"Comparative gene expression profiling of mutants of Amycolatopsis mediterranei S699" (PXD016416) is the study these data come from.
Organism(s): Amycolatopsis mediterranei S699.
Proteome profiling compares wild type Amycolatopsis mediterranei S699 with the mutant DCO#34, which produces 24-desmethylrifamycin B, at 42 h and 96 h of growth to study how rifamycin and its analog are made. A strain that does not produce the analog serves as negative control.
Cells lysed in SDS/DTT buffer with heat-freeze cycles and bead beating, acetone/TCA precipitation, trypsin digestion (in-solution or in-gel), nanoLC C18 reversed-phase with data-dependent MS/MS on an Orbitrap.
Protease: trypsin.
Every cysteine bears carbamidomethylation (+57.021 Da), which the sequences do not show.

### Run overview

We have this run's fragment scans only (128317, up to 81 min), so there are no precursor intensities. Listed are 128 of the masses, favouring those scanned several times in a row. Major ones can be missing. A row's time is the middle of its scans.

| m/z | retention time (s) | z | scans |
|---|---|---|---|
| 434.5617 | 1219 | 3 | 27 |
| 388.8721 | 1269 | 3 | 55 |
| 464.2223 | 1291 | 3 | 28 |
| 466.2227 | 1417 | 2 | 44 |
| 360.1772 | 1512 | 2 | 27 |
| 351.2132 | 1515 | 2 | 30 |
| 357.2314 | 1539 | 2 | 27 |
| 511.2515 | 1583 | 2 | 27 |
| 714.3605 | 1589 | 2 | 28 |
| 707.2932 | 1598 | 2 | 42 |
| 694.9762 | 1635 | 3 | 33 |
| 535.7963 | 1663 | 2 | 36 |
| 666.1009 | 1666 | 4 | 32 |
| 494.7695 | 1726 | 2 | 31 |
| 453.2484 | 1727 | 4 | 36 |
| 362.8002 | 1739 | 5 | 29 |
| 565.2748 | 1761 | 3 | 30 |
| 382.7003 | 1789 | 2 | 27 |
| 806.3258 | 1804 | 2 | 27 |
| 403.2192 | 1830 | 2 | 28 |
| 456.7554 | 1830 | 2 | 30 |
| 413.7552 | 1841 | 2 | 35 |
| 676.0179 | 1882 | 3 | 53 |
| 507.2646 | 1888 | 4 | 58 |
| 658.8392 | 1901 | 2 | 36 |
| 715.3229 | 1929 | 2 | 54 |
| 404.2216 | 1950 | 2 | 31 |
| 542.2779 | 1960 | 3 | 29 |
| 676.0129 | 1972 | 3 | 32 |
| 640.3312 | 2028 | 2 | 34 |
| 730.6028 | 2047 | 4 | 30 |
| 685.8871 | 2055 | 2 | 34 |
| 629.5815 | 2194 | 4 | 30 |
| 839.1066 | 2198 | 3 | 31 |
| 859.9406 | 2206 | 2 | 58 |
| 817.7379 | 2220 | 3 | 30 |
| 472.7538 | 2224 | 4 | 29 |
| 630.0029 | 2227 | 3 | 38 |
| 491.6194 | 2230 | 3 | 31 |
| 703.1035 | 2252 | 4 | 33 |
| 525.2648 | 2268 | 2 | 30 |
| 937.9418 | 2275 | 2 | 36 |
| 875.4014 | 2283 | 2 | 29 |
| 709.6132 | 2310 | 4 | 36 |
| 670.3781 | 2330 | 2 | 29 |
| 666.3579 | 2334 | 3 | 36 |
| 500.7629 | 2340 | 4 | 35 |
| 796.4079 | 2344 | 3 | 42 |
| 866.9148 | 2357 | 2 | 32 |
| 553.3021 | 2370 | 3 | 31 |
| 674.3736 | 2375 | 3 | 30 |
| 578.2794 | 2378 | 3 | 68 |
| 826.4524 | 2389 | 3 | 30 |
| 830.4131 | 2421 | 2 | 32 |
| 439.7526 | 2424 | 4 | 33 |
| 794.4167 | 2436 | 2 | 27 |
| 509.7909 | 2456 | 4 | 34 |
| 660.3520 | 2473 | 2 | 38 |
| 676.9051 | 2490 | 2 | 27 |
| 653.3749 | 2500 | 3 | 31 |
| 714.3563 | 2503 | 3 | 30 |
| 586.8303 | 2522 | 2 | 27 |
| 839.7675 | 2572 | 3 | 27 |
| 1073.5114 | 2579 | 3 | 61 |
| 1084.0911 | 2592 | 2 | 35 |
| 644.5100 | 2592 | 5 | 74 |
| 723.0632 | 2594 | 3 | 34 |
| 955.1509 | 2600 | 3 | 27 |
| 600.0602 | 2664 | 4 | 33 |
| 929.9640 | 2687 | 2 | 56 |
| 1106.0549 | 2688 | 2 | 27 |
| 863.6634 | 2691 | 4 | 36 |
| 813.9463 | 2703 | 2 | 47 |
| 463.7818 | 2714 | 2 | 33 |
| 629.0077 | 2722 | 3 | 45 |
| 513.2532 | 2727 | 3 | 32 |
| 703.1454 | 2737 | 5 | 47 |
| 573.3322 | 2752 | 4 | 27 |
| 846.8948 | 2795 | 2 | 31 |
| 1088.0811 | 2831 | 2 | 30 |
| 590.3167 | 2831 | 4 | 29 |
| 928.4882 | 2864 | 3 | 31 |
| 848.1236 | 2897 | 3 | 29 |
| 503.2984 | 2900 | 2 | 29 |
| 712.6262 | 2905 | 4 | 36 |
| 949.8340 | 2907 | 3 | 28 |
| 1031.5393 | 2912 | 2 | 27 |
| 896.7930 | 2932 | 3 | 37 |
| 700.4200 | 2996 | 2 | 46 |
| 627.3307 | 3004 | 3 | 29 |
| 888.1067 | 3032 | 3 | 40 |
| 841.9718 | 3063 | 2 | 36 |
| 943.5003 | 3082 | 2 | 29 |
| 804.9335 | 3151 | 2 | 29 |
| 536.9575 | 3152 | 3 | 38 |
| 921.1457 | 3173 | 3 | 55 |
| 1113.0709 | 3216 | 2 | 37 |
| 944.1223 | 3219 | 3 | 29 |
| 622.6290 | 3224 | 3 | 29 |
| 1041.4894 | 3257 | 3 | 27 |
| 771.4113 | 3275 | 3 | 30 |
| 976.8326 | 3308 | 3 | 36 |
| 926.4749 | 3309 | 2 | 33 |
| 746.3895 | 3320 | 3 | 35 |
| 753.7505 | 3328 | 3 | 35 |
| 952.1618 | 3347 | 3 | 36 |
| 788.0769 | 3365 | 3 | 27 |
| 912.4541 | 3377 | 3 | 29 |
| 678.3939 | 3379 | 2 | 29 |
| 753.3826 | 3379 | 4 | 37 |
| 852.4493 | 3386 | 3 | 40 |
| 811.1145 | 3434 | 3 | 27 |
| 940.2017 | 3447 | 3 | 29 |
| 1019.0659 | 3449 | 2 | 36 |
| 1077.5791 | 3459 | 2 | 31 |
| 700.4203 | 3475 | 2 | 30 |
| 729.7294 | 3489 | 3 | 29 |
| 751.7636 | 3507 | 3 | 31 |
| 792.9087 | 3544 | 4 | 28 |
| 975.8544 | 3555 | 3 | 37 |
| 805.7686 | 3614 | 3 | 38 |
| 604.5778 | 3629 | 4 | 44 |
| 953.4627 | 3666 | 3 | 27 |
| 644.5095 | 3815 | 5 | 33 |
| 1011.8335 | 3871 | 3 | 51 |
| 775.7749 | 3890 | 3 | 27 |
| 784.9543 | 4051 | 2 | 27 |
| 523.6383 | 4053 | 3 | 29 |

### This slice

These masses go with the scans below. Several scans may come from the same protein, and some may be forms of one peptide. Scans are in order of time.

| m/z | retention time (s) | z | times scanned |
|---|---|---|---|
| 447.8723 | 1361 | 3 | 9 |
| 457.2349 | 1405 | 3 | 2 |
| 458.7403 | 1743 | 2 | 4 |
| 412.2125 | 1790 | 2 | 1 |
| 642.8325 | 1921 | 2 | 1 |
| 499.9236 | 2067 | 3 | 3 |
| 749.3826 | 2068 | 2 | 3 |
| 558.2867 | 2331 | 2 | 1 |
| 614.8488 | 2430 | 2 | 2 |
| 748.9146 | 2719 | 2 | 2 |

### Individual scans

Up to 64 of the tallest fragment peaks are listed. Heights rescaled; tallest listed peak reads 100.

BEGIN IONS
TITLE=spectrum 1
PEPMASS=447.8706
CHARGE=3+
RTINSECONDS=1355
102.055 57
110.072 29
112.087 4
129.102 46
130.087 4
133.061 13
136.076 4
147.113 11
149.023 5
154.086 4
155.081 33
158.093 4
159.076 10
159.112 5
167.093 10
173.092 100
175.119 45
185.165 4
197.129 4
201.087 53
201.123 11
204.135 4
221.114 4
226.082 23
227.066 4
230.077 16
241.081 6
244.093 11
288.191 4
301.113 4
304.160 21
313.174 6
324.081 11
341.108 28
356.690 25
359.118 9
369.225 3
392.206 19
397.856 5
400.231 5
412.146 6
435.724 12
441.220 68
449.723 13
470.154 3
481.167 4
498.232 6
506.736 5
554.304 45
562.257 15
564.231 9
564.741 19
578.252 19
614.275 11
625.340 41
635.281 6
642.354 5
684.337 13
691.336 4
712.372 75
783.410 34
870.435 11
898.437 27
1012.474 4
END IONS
Peak labels: {"a2+": 173.092, "y6+": 712.372, "y3+": 441.220, "imm(E)": 102.055, "b2+": 201.087, "y4+": 554.304, "y1+": 175.119, "y5+": 625.340, "y7+": 783.410, "imm(H)": 110.072, "internal END-H2O": 341.108, "y8+": 898.437, "y6++": 356.690, "internal EN-H2O": 226.082, "y2+": 304.160, "y7++": 392.206, "internal ND": 230.077, "y10-H2O++": 562.257, "y8++": 449.723, "internal EN": 244.093, "internal AS": 159.076, "internal END": 359.118, "y5++": 313.174, "y9-NH3++": 498.232, "y3++": 221.114, "imm(R-NH3)": 112.087, "internal NDA": 301.113, "y1-NH3+": 158.093, "y9+": 1012.474}
Best hit: AEENDASAIHER
Match confidence: 0.99
Not ruled out: -
From: RNA helicase (RAM_05630, A0A9R0NS15)

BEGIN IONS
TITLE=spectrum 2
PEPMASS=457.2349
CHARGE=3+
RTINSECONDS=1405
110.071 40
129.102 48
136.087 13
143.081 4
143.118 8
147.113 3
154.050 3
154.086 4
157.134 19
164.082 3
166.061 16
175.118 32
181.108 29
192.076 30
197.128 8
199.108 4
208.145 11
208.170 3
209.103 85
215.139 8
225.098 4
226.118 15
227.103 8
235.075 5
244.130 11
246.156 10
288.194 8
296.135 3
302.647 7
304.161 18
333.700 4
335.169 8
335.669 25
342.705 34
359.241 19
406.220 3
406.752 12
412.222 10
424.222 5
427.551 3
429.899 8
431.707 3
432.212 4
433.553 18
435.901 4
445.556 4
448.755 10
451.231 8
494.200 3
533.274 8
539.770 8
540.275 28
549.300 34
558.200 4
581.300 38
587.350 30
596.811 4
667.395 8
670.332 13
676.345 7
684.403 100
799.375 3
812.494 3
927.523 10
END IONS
Peak labels: {"y6+": 684.403, "b2+": 209.103, "imm(H)": 110.071, "y10++": 581.300, "y6++": 342.705, "y10-CH4SO++": 549.300, "y1+": 175.118, "y5+": 587.350, "a2+": 181.108, "y3+": 359.241, "y11+++": 433.553, "y7++": 406.752, "internal DK": 244.130, "y8+": 927.523, "y2+": 246.156, "internal PE": 227.103, "precursor-H2O+++": 451.231, "internal SM[Oxidation]": 235.075, "precursor-CH4SO+++": 435.901, "internal PE-CO": 199.108, "internal HS": 225.098, "b5+": 558.200, "y6-H2O++": 333.700, "b3+": 296.135, "y7+": 812.494, "b5-CH4SO+": 494.200}
Best hit: AHSM[Oxidation]DKPEVIAR
Match confidence: 0.99
Not ruled out: -
From: RNA helicase (RAM_05630, A0A9R0NS15)

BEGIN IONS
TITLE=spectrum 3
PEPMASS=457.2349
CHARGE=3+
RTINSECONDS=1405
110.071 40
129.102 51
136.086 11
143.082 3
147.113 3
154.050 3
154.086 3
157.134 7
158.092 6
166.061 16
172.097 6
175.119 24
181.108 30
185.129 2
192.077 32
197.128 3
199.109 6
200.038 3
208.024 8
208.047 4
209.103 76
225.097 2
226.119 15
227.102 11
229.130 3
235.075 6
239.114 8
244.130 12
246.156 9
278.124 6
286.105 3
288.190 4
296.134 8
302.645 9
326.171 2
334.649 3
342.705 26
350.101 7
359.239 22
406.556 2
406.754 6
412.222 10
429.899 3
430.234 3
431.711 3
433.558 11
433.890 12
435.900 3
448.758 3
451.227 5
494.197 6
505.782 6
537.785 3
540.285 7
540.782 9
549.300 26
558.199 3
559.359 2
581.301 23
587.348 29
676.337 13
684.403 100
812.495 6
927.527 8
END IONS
Same precursor as scan 2 and at about the same time. Recurring here: that scan's y5+, y6+, y6++, y7+, y7++, y8+, y10++ and y11+++.
Peak labels: {"y6+": 684.403, "b2+": 209.103, "imm(H)": 110.071, "a2+": 181.108, "y5+": 587.348, "y10-CH4SO++": 549.300, "y6++": 342.705, "y1+": 175.119, "y10++": 581.301, "y3+": 359.239, "y11+++ isotope": 433.890, "internal DK": 244.130, "y11+++": 433.558, "internal PE": 227.102, "y2+": 246.156, "y8+": 927.527, "b3+": 296.134, "internal SM[Oxidation]D": 350.101, "internal IA-CO": 157.134, "y7+": 812.495, "internal PE-CO": 199.109, "y7++": 406.754, "internal SM[Oxidation]": 235.075, "y1-NH3+": 158.092, "b3-H2O+": 278.124, "b5-CH4SO+": 494.197, "y9-CH4SO++": 505.782, "precursor-H2O+++": 451.227, "precursor-CH4SO+++": 435.900, "b5+": 558.199, "y9++": 537.785, "y2-NH3+": 229.130, "b6-H2O++": 334.649, "internal PEV": 326.171, "internal IA": 185.129, "internal HS": 225.097}
Best hit: AHSM[Oxidation]DKPEVIAR
Match confidence: 0.99
Not ruled out: -
From: RNA helicase (RAM_05630, A0A9R0NS15)

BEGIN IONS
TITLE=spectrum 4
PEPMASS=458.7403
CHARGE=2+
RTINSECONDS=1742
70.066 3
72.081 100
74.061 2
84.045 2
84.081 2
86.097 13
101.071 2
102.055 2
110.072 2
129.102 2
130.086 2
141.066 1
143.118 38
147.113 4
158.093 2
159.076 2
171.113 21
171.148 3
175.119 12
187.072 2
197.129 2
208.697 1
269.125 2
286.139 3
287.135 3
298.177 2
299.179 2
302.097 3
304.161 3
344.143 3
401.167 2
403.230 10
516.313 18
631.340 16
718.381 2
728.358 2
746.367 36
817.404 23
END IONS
Peak labels: {"imm(V)": 72.081, "a2+": 143.118, "y6+": 746.367, "y7+": 817.404, "b2+": 171.113, "y4+": 516.313, "y5+": 631.340, "imm(L/I)": 86.097, "y1+": 175.119, "y3+": 403.230, "y2+": 304.161, "internal DDL": 344.143, "internal ADD": 302.097, "y2-NH3+": 287.135, "b3+": 286.139, "internal AD": 187.072, "internal AD-CO": 159.076, "b4+": 401.167, "imm(E-H2O)": 84.045, "y6-H2O+": 728.358, "y1-NH3+": 158.093, "imm(E)": 102.055}
Best hit: VADDLVER
Match confidence: 0.99
Not ruled out: -
From: RNA helicase (RAM_05630, A0A9R0NS15)

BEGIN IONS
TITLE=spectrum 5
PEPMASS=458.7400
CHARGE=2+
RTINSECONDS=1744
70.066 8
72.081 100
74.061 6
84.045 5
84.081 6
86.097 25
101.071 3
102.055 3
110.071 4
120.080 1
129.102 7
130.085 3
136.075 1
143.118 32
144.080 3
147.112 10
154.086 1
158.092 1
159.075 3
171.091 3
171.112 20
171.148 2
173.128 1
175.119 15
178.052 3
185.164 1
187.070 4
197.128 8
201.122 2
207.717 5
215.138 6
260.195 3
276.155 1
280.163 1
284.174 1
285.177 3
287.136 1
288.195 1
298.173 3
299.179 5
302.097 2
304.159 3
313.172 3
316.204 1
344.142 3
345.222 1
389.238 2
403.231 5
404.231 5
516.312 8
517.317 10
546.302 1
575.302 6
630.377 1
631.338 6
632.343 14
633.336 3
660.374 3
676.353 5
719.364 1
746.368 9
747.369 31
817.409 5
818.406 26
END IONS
The same precursor as scan 4 and at about the same time. Recurring here: that scan's b2+, y1+, y2+, y3+, y4+, y5+, y6+ and y7+.
Peak labels: {"imm(V)": 72.081, "a2+": 143.118, "imm(L/I)": 86.097, "b2+": 171.112, "y1+": 175.119, "y6+": 746.368, "y4+": 516.312, "y5+": 631.338, "imm(E-H2O)": 84.045, "y7+": 817.409, "y3+": 403.231, "internal AD": 187.070, "internal AD-CO": 159.075, "y2+": 304.159, "imm(E)": 102.055, "internal DDL": 344.142, "internal ADD": 302.097, "y2-NH3+": 287.136, "y1-NH3+": 158.092}
Best hit: VADDLVER
Match confidence: 0.99
Not ruled out: -
From: RNA helicase (RAM_05630, A0A9R0NS15)

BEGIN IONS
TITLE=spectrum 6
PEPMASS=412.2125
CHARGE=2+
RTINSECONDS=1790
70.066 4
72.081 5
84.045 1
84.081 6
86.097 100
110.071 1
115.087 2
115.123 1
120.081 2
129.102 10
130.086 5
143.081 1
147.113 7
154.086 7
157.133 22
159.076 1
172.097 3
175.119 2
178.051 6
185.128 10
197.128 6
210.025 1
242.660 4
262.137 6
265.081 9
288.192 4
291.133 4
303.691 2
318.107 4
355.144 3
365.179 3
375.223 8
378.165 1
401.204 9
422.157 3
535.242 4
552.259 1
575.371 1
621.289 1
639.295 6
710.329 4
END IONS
Peak labels: {"imm(L/I)": 86.097, "a2+": 157.133, "y1-H2O+": 129.102, "b2+": 185.128, "y1+": 147.113, "imm(K-NH3)": 84.081, "y5+": 639.295, "y2+": 262.137, "imm(V)": 72.081, "y1-NH3+": 130.086, "y6+": 710.329, "internal DVY": 378.165, "y5-H2O+": 621.289}
Best hit: IADVYDK
Match confidence: 0.60
Not ruled out: -
From: MaoC-like dehydratase (RAM_12790, A0A9R0NUW1), if the peptide is right

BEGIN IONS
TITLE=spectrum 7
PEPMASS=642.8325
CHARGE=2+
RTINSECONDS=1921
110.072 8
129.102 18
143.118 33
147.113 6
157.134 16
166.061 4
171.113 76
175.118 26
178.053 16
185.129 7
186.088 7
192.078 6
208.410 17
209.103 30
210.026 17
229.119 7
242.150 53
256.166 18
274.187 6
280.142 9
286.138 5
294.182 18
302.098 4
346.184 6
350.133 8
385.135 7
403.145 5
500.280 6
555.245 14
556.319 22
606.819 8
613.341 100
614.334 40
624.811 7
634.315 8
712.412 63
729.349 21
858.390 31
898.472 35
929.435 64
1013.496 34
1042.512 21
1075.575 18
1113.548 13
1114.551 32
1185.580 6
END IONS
Peak labels: {"y6+": 613.341, "b2+": 171.113, "y7+": 712.412, "y9+": 898.472, "y10+": 1013.496, "a2+": 143.118, "y11+": 1114.551, "y1+": 175.118, "y5+": 556.319, "b8+": 729.349, "b6-H2O+": 555.245, "precursor-NH3++": 634.315, "internal EV": 229.119, "y3+": 346.184, "y12+": 1185.580, "internal TDGE": 403.145, "internal GEV": 286.138, "internal DGE": 302.098}
Best hit: VATDGEVGPLGNR
Match confidence: 0.99
Not ruled out: -
From: Glycerophosphatase (RAM_24895, A0A9R0NZE6)
Probably co-isolated: VAALAEDNPEVR, 2+, precursor 642.34. Ions: b3+ 242.150, y2+ 274.187, y4+ 500.280, y7+ 858.390, y8+ 929.435, y9+ 1042.512, y10+ 1113.548

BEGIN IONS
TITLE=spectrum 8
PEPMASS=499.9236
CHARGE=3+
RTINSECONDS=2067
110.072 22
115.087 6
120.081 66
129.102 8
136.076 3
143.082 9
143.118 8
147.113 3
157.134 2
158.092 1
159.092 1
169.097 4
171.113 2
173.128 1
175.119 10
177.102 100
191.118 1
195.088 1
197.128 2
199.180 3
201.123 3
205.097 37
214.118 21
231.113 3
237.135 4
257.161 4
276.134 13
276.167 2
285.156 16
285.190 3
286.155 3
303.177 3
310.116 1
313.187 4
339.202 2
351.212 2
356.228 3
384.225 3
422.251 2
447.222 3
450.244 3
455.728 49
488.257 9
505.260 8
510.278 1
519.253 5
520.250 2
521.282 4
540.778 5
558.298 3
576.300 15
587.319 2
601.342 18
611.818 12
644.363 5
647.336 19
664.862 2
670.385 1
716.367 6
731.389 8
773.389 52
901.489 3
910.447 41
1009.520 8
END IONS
Peak labels: {"a2+": 177.102, "imm(F)": 120.081, "y8+": 773.389, "y9++": 455.728, "y9+": 910.447, "b2+": 205.097, "imm(H)": 110.072, "internal AAA": 214.118, "y14++": 647.336, "y6+": 601.342, "internal AAAA": 285.156, "y12++": 576.300, "b3+": 276.134, "y13++": 611.818, "y1+": 175.119, "internal AA": 143.082, "y5+": 488.257, "internal AV-CO": 143.118, "y10++": 505.260, "y10+": 1009.520, "y7+": 716.367, "internal AA-CO": 115.087, "y11++": 540.778, "internal VH": 237.135, "internal AAAV": 313.187, "y3+": 303.177, "internal AV": 171.113, "internal HGD": 310.116, "internal HG": 195.088, "y1-NH3+": 158.092}
Best hit: GFAAAAVHGDLGQGAR
Match confidence: 0.99
Not ruled out: -
From: RNA helicase (RAM_05630, A0A9R0NS15)

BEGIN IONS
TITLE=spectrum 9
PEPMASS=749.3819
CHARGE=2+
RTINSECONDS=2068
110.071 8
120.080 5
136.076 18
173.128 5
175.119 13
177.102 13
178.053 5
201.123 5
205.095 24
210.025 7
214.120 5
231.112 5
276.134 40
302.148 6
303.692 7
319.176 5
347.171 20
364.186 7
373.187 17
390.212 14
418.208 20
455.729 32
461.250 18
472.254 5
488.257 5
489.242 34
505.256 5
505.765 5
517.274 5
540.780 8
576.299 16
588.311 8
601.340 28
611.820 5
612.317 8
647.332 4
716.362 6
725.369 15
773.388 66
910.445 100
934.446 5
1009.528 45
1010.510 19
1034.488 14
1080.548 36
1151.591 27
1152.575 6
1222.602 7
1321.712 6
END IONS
The same neutral mass as scan 8, in a different charge state and at about the same time. Shared peaks include that scan's y9+, y9++, y10+, y10++, y11++, y12++, y13++ and y14++.
Peak labels: {"y9+": 910.445, "y8+": 773.388, "y10+": 1009.528, "b3+": 276.134, "y11+": 1080.548, "b6+": 489.242, "y9++": 455.729, "y6+": 601.340, "y12+": 1151.591, "b2+": 205.095, "b4+": 347.171, "b5+": 418.208, "b11+": 1010.510, "a6+": 461.250, "y12++": 576.299, "b8+": 725.369, "a5+": 390.212, "a2+": 177.102, "y1+": 175.119, "b7+": 588.311, "imm(H)": 110.071, "y11++": 540.780, "y7+": 716.362, "imm(F)": 120.080, "internal AAA": 214.120, "y10++": 505.256, "y13++": 611.820, "a4+": 319.176, "b11++": 505.765, "y5+": 488.257, "y14++": 647.332}
Best hit: GFAAAAVHGDLGQGAR
Match confidence: 0.99
Not ruled out: -
From: RNA helicase (RAM_05630, A0A9R0NS15)

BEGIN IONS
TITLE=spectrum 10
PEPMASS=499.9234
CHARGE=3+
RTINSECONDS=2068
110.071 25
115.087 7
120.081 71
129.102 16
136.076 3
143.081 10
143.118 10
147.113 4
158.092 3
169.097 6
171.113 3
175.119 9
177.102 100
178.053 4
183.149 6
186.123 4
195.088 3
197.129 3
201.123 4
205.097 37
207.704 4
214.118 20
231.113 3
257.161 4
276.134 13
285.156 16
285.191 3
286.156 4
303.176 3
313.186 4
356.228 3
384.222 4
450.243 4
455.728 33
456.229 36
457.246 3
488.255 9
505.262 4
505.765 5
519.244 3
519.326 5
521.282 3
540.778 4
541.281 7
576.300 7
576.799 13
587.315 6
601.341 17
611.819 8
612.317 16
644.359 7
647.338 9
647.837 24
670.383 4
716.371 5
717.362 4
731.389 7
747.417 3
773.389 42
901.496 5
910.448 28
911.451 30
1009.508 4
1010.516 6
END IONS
Same precursor as scan 8 and at about the same time. Recurring here: scan 8's y9+, y9++, y10+, y10++, y11++, y12++, y13++ and y14++.
Peak labels: {"a2+": 177.102, "imm(F)": 120.081, "y8+": 773.389, "b2+": 205.097, "y9++ isotope": 456.229, "y9++": 455.728, "y9+ isotope": 911.451, "y9+": 910.448, "imm(H)": 110.071, "internal AAA": 214.118, "y6+": 601.341, "internal AAAA": 285.156, "b3+": 276.134, "internal AA": 143.081, "internal AV-CO": 143.118, "y14++": 647.338, "y1+": 175.119, "y5+": 488.255, "y13++": 611.819, "internal AA-CO": 115.087, "y12++": 576.300, "y10++ isotope": 505.765, "y7+": 716.371, "y10++": 505.262, "internal AAAV": 313.186, "y11++": 540.778, "y10+": 1009.508, "y3+": 303.176, "internal HG": 195.088, "y1-NH3+": 158.092, "internal AV": 171.113}
Best hit: GFAAAAVHGDLGQGAR
Match confidence: 0.99
Not ruled out: -
From: RNA helicase (RAM_05630, A0A9R0NS15)

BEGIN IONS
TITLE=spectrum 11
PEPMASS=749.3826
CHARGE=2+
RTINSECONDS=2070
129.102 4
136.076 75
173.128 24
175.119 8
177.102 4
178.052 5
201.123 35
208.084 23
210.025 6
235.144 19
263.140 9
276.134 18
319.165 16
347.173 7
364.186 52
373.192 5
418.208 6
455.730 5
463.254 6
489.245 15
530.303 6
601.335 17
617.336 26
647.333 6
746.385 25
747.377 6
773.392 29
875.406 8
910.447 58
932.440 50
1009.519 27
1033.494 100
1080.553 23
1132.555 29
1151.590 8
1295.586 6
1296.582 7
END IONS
The same precursor as scan 9 and at about the same time. The peaks in common include that scan's y6+, y8+, y9+, y9++, y10+, y11+, y12+ and y14++.
Peak labels: {"y9+": 910.447, "y8+": 773.392, "y10+": 1009.519, "y11+": 1080.553, "b3+": 276.134, "y6+": 601.335, "b6+": 489.245, "y1+": 175.119, "y12+": 1151.590, "b4+": 347.173, "b5+": 418.208, "y14++": 647.333, "y9++": 455.730, "a2+": 177.102}
Best hit: GFAAAAVHGDLGQGAR
Match confidence: 0.99
Not ruled out: -
From: RNA helicase (RAM_05630, A0A9R0NS15)
Probably co-isolated: SLYVTGEESAGQVR, 2+, precursor 748.37. Ions: b2+ 201.123, b3+ 364.186, b4+ 463.254, y5+ 530.303, y6+ 617.336, y9+ 932.440, y10+ 1033.494, y11+ 1132.555

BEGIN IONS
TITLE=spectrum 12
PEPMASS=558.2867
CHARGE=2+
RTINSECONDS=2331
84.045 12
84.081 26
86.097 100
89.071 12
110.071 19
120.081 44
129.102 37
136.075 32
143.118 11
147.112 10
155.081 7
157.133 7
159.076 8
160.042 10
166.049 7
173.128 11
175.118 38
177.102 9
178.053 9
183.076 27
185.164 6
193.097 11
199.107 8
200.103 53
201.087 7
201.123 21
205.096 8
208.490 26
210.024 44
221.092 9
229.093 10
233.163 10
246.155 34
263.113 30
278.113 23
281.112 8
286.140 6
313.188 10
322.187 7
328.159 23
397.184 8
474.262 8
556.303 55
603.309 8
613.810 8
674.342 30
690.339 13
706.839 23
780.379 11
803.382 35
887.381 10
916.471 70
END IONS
Peak labels: {"imm(L/I)": 86.097, "y8+": 916.471, "b2+": 200.103, "y1+": 175.118, "y7+": 803.382, "y2+": 246.155, "y6+": 674.342, "b2-NH3+": 183.076, "imm(E-H2O)": 84.045, "b3+": 313.188, "y5+": 603.309, "y4+": 474.262}
Best hit: AQLEAEIDAR
Match confidence: 0.99
Not ruled out: -
From: Glycerophosphatase (RAM_24895, A0A9R0NZE6)

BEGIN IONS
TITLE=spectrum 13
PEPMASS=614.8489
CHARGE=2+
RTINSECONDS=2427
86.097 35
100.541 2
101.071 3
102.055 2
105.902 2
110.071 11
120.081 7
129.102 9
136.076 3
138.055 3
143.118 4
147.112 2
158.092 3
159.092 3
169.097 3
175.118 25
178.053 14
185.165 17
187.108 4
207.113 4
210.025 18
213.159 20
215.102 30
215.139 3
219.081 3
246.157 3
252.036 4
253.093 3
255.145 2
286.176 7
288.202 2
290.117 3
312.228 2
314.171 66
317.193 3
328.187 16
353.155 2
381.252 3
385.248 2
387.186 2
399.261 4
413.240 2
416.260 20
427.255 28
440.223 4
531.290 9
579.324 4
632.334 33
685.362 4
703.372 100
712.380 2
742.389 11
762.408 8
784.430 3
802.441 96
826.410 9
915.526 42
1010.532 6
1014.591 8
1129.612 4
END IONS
Peak labels: {"y7+": 703.372, "y8+": 802.441, "b3+": 314.171, "y9+": 915.526, "imm(L/I)": 86.097, "y6+": 632.334, "b2+": 215.102, "b4+": 427.255, "y1+": 175.118, "y4+": 416.260, "internal VL": 213.159, "internal VL-CO": 185.165, "internal DVL": 328.187, "y5+": 531.290, "y10+": 1014.591, "a3+": 286.176, "a2+": 187.108, "a4+": 399.261, "y7-H2O+": 685.362, "y11+": 1129.612, "y8-H2O+": 784.430, "y2+": 246.157, "y3+": 317.193, "y1-NH3+": 158.092, "internal VLV": 312.228, "internal VATD": 387.186}
Best hit: VDVLVATDVAAR
Match confidence: 0.99
Not ruled out: -
From: RNA helicase (RAM_05630, A0A9R0NS15)

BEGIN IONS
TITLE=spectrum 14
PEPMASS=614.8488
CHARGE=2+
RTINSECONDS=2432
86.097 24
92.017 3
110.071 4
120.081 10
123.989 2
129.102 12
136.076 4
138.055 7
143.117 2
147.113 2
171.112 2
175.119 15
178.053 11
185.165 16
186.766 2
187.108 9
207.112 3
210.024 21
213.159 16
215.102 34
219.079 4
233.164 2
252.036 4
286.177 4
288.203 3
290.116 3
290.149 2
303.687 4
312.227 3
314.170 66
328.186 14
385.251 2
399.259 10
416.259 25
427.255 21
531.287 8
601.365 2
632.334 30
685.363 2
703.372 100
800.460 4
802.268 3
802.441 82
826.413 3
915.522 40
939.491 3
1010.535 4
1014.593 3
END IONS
The same precursor as scan 13 and at about the same time. The peaks in common include scan 13's y1+, y4+, y5+, y6+, y7+, y8+, y9+ and y10+.
Peak labels: {"y7+": 703.372, "y8+": 802.441, "b3+": 314.170, "y9+": 915.522, "b2+": 215.102, "y6+": 632.334, "y4+": 416.259, "imm(L/I)": 86.097, "b4+": 427.255, "internal VL": 213.159, "internal VL-CO": 185.165, "y1+": 175.119, "internal DVL": 328.186, "a4+": 399.259, "a2+": 187.108, "y5+": 531.287, "a3+": 286.177, "y10+": 1014.593, "internal VLV": 312.227, "internal VA-CO": 143.117, "y7-H2O+": 685.363, "internal VA": 171.112}
Best hit: VDVLVATDVAAR
Match confidence: 0.99
Not ruled out: -
From: RNA helicase (RAM_05630, A0A9R0NS15)

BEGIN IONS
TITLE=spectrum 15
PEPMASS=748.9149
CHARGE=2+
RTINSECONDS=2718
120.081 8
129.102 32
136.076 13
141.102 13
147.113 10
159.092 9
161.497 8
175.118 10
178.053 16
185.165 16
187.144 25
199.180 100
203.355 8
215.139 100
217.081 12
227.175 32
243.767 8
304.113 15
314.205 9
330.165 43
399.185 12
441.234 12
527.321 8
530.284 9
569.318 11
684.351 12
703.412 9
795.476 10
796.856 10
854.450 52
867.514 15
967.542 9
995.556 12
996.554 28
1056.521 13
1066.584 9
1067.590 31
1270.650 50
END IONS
Peak labels: {"a2+": 199.180, "y2+": 215.139, "y8+": 854.450, "y12+": 1270.650, "internal DTL": 330.165, "b2+": 227.175, "internal SDT": 304.113, "y4+": 441.234, "internal DT": 217.081, "y6+": 684.351, "y5+": 569.318, "y9+": 967.542, "b5+": 530.284, "b3+": 314.205}
Best hit: LISDTLGLDKPEPV
Match confidence: 0.99
Not ruled out: -
From: RNA helicase (RAM_05630, A0A9R0NS15)

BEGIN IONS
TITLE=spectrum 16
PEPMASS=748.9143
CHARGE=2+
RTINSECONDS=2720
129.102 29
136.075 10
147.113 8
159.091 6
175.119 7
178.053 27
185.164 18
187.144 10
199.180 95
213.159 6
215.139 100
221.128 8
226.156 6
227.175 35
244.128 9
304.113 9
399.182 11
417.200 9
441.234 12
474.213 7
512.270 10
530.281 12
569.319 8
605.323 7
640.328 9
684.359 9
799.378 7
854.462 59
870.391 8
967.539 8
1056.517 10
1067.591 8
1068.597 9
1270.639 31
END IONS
Same precursor as scan 15 and at about the same time. The peaks in common include scan 15's b5+, y2+, y4+, y5+, y6+, y8+, y9+ and y12+.
Peak labels: {"y2+": 215.139, "a2+": 199.180, "y8+": 854.462, "b2+": 227.175, "y12+": 1270.639, "b5+": 530.281, "y4+": 441.234, "b5-H2O+": 512.270, "internal SDT": 304.113, "y6+": 684.359, "internal ISDT": 417.200, "internal DK": 244.128, "y10+": 1068.597, "y5+": 569.319, "y9+": 967.539, "internal KP": 226.156}
Best hit: LISDTLGLDKPEPV
Match confidence: 0.99
Not ruled out: -
From: RNA helicase (RAM_05630, A0A9R0NS15)

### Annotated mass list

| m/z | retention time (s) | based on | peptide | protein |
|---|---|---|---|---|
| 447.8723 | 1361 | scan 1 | AEENDASAIHER | RNA helicase (A0A9R0NS15) |
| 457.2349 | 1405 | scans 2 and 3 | AHSM[Oxidation]DKPEVIAR | RNA helicase (A0A9R0NS15) |
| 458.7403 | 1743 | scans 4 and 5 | VADDLVER | RNA helicase (A0A9R0NS15) |
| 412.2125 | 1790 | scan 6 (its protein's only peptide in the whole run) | IADVYDK (uncertain) | MaoC-like dehydratase (A0A9R0NUW1), if the peptide is right (rests on one peptide) |
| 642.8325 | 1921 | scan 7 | VATDGEVGPLGNR | Glycerophosphatase (A0A9R0NZE6) |
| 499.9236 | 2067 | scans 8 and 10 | GFAAAAVHGDLGQGAR | RNA helicase (A0A9R0NS15) |
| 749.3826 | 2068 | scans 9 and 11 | GFAAAAVHGDLGQGAR | RNA helicase (A0A9R0NS15) |
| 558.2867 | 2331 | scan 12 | AQLEAEIDAR | Glycerophosphatase (A0A9R0NZE6) |
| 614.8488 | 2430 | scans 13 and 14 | VDVLVATDVAAR | RNA helicase (A0A9R0NS15) |
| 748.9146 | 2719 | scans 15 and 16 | LISDTLGLDKPEPV | RNA helicase (A0A9R0NS15) |

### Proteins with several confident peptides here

- Scans 1, 2, 3, 4, 5, 8, 9, 10, 11, 13, 14, 15 and 16: 6 peptides of RNA helicase (RAM_05630, A0A9R0NS15). These scans cover residues 278-289, 297-308, 331-354, 366-377 and 429-442 of its 598 residues.
- Scans 7 and 12: 2 peptides of Glycerophosphatase (RAM_24895, A0A9R0NZE6). These scans cover residues 250-259 and 473-485 of its 500 residues.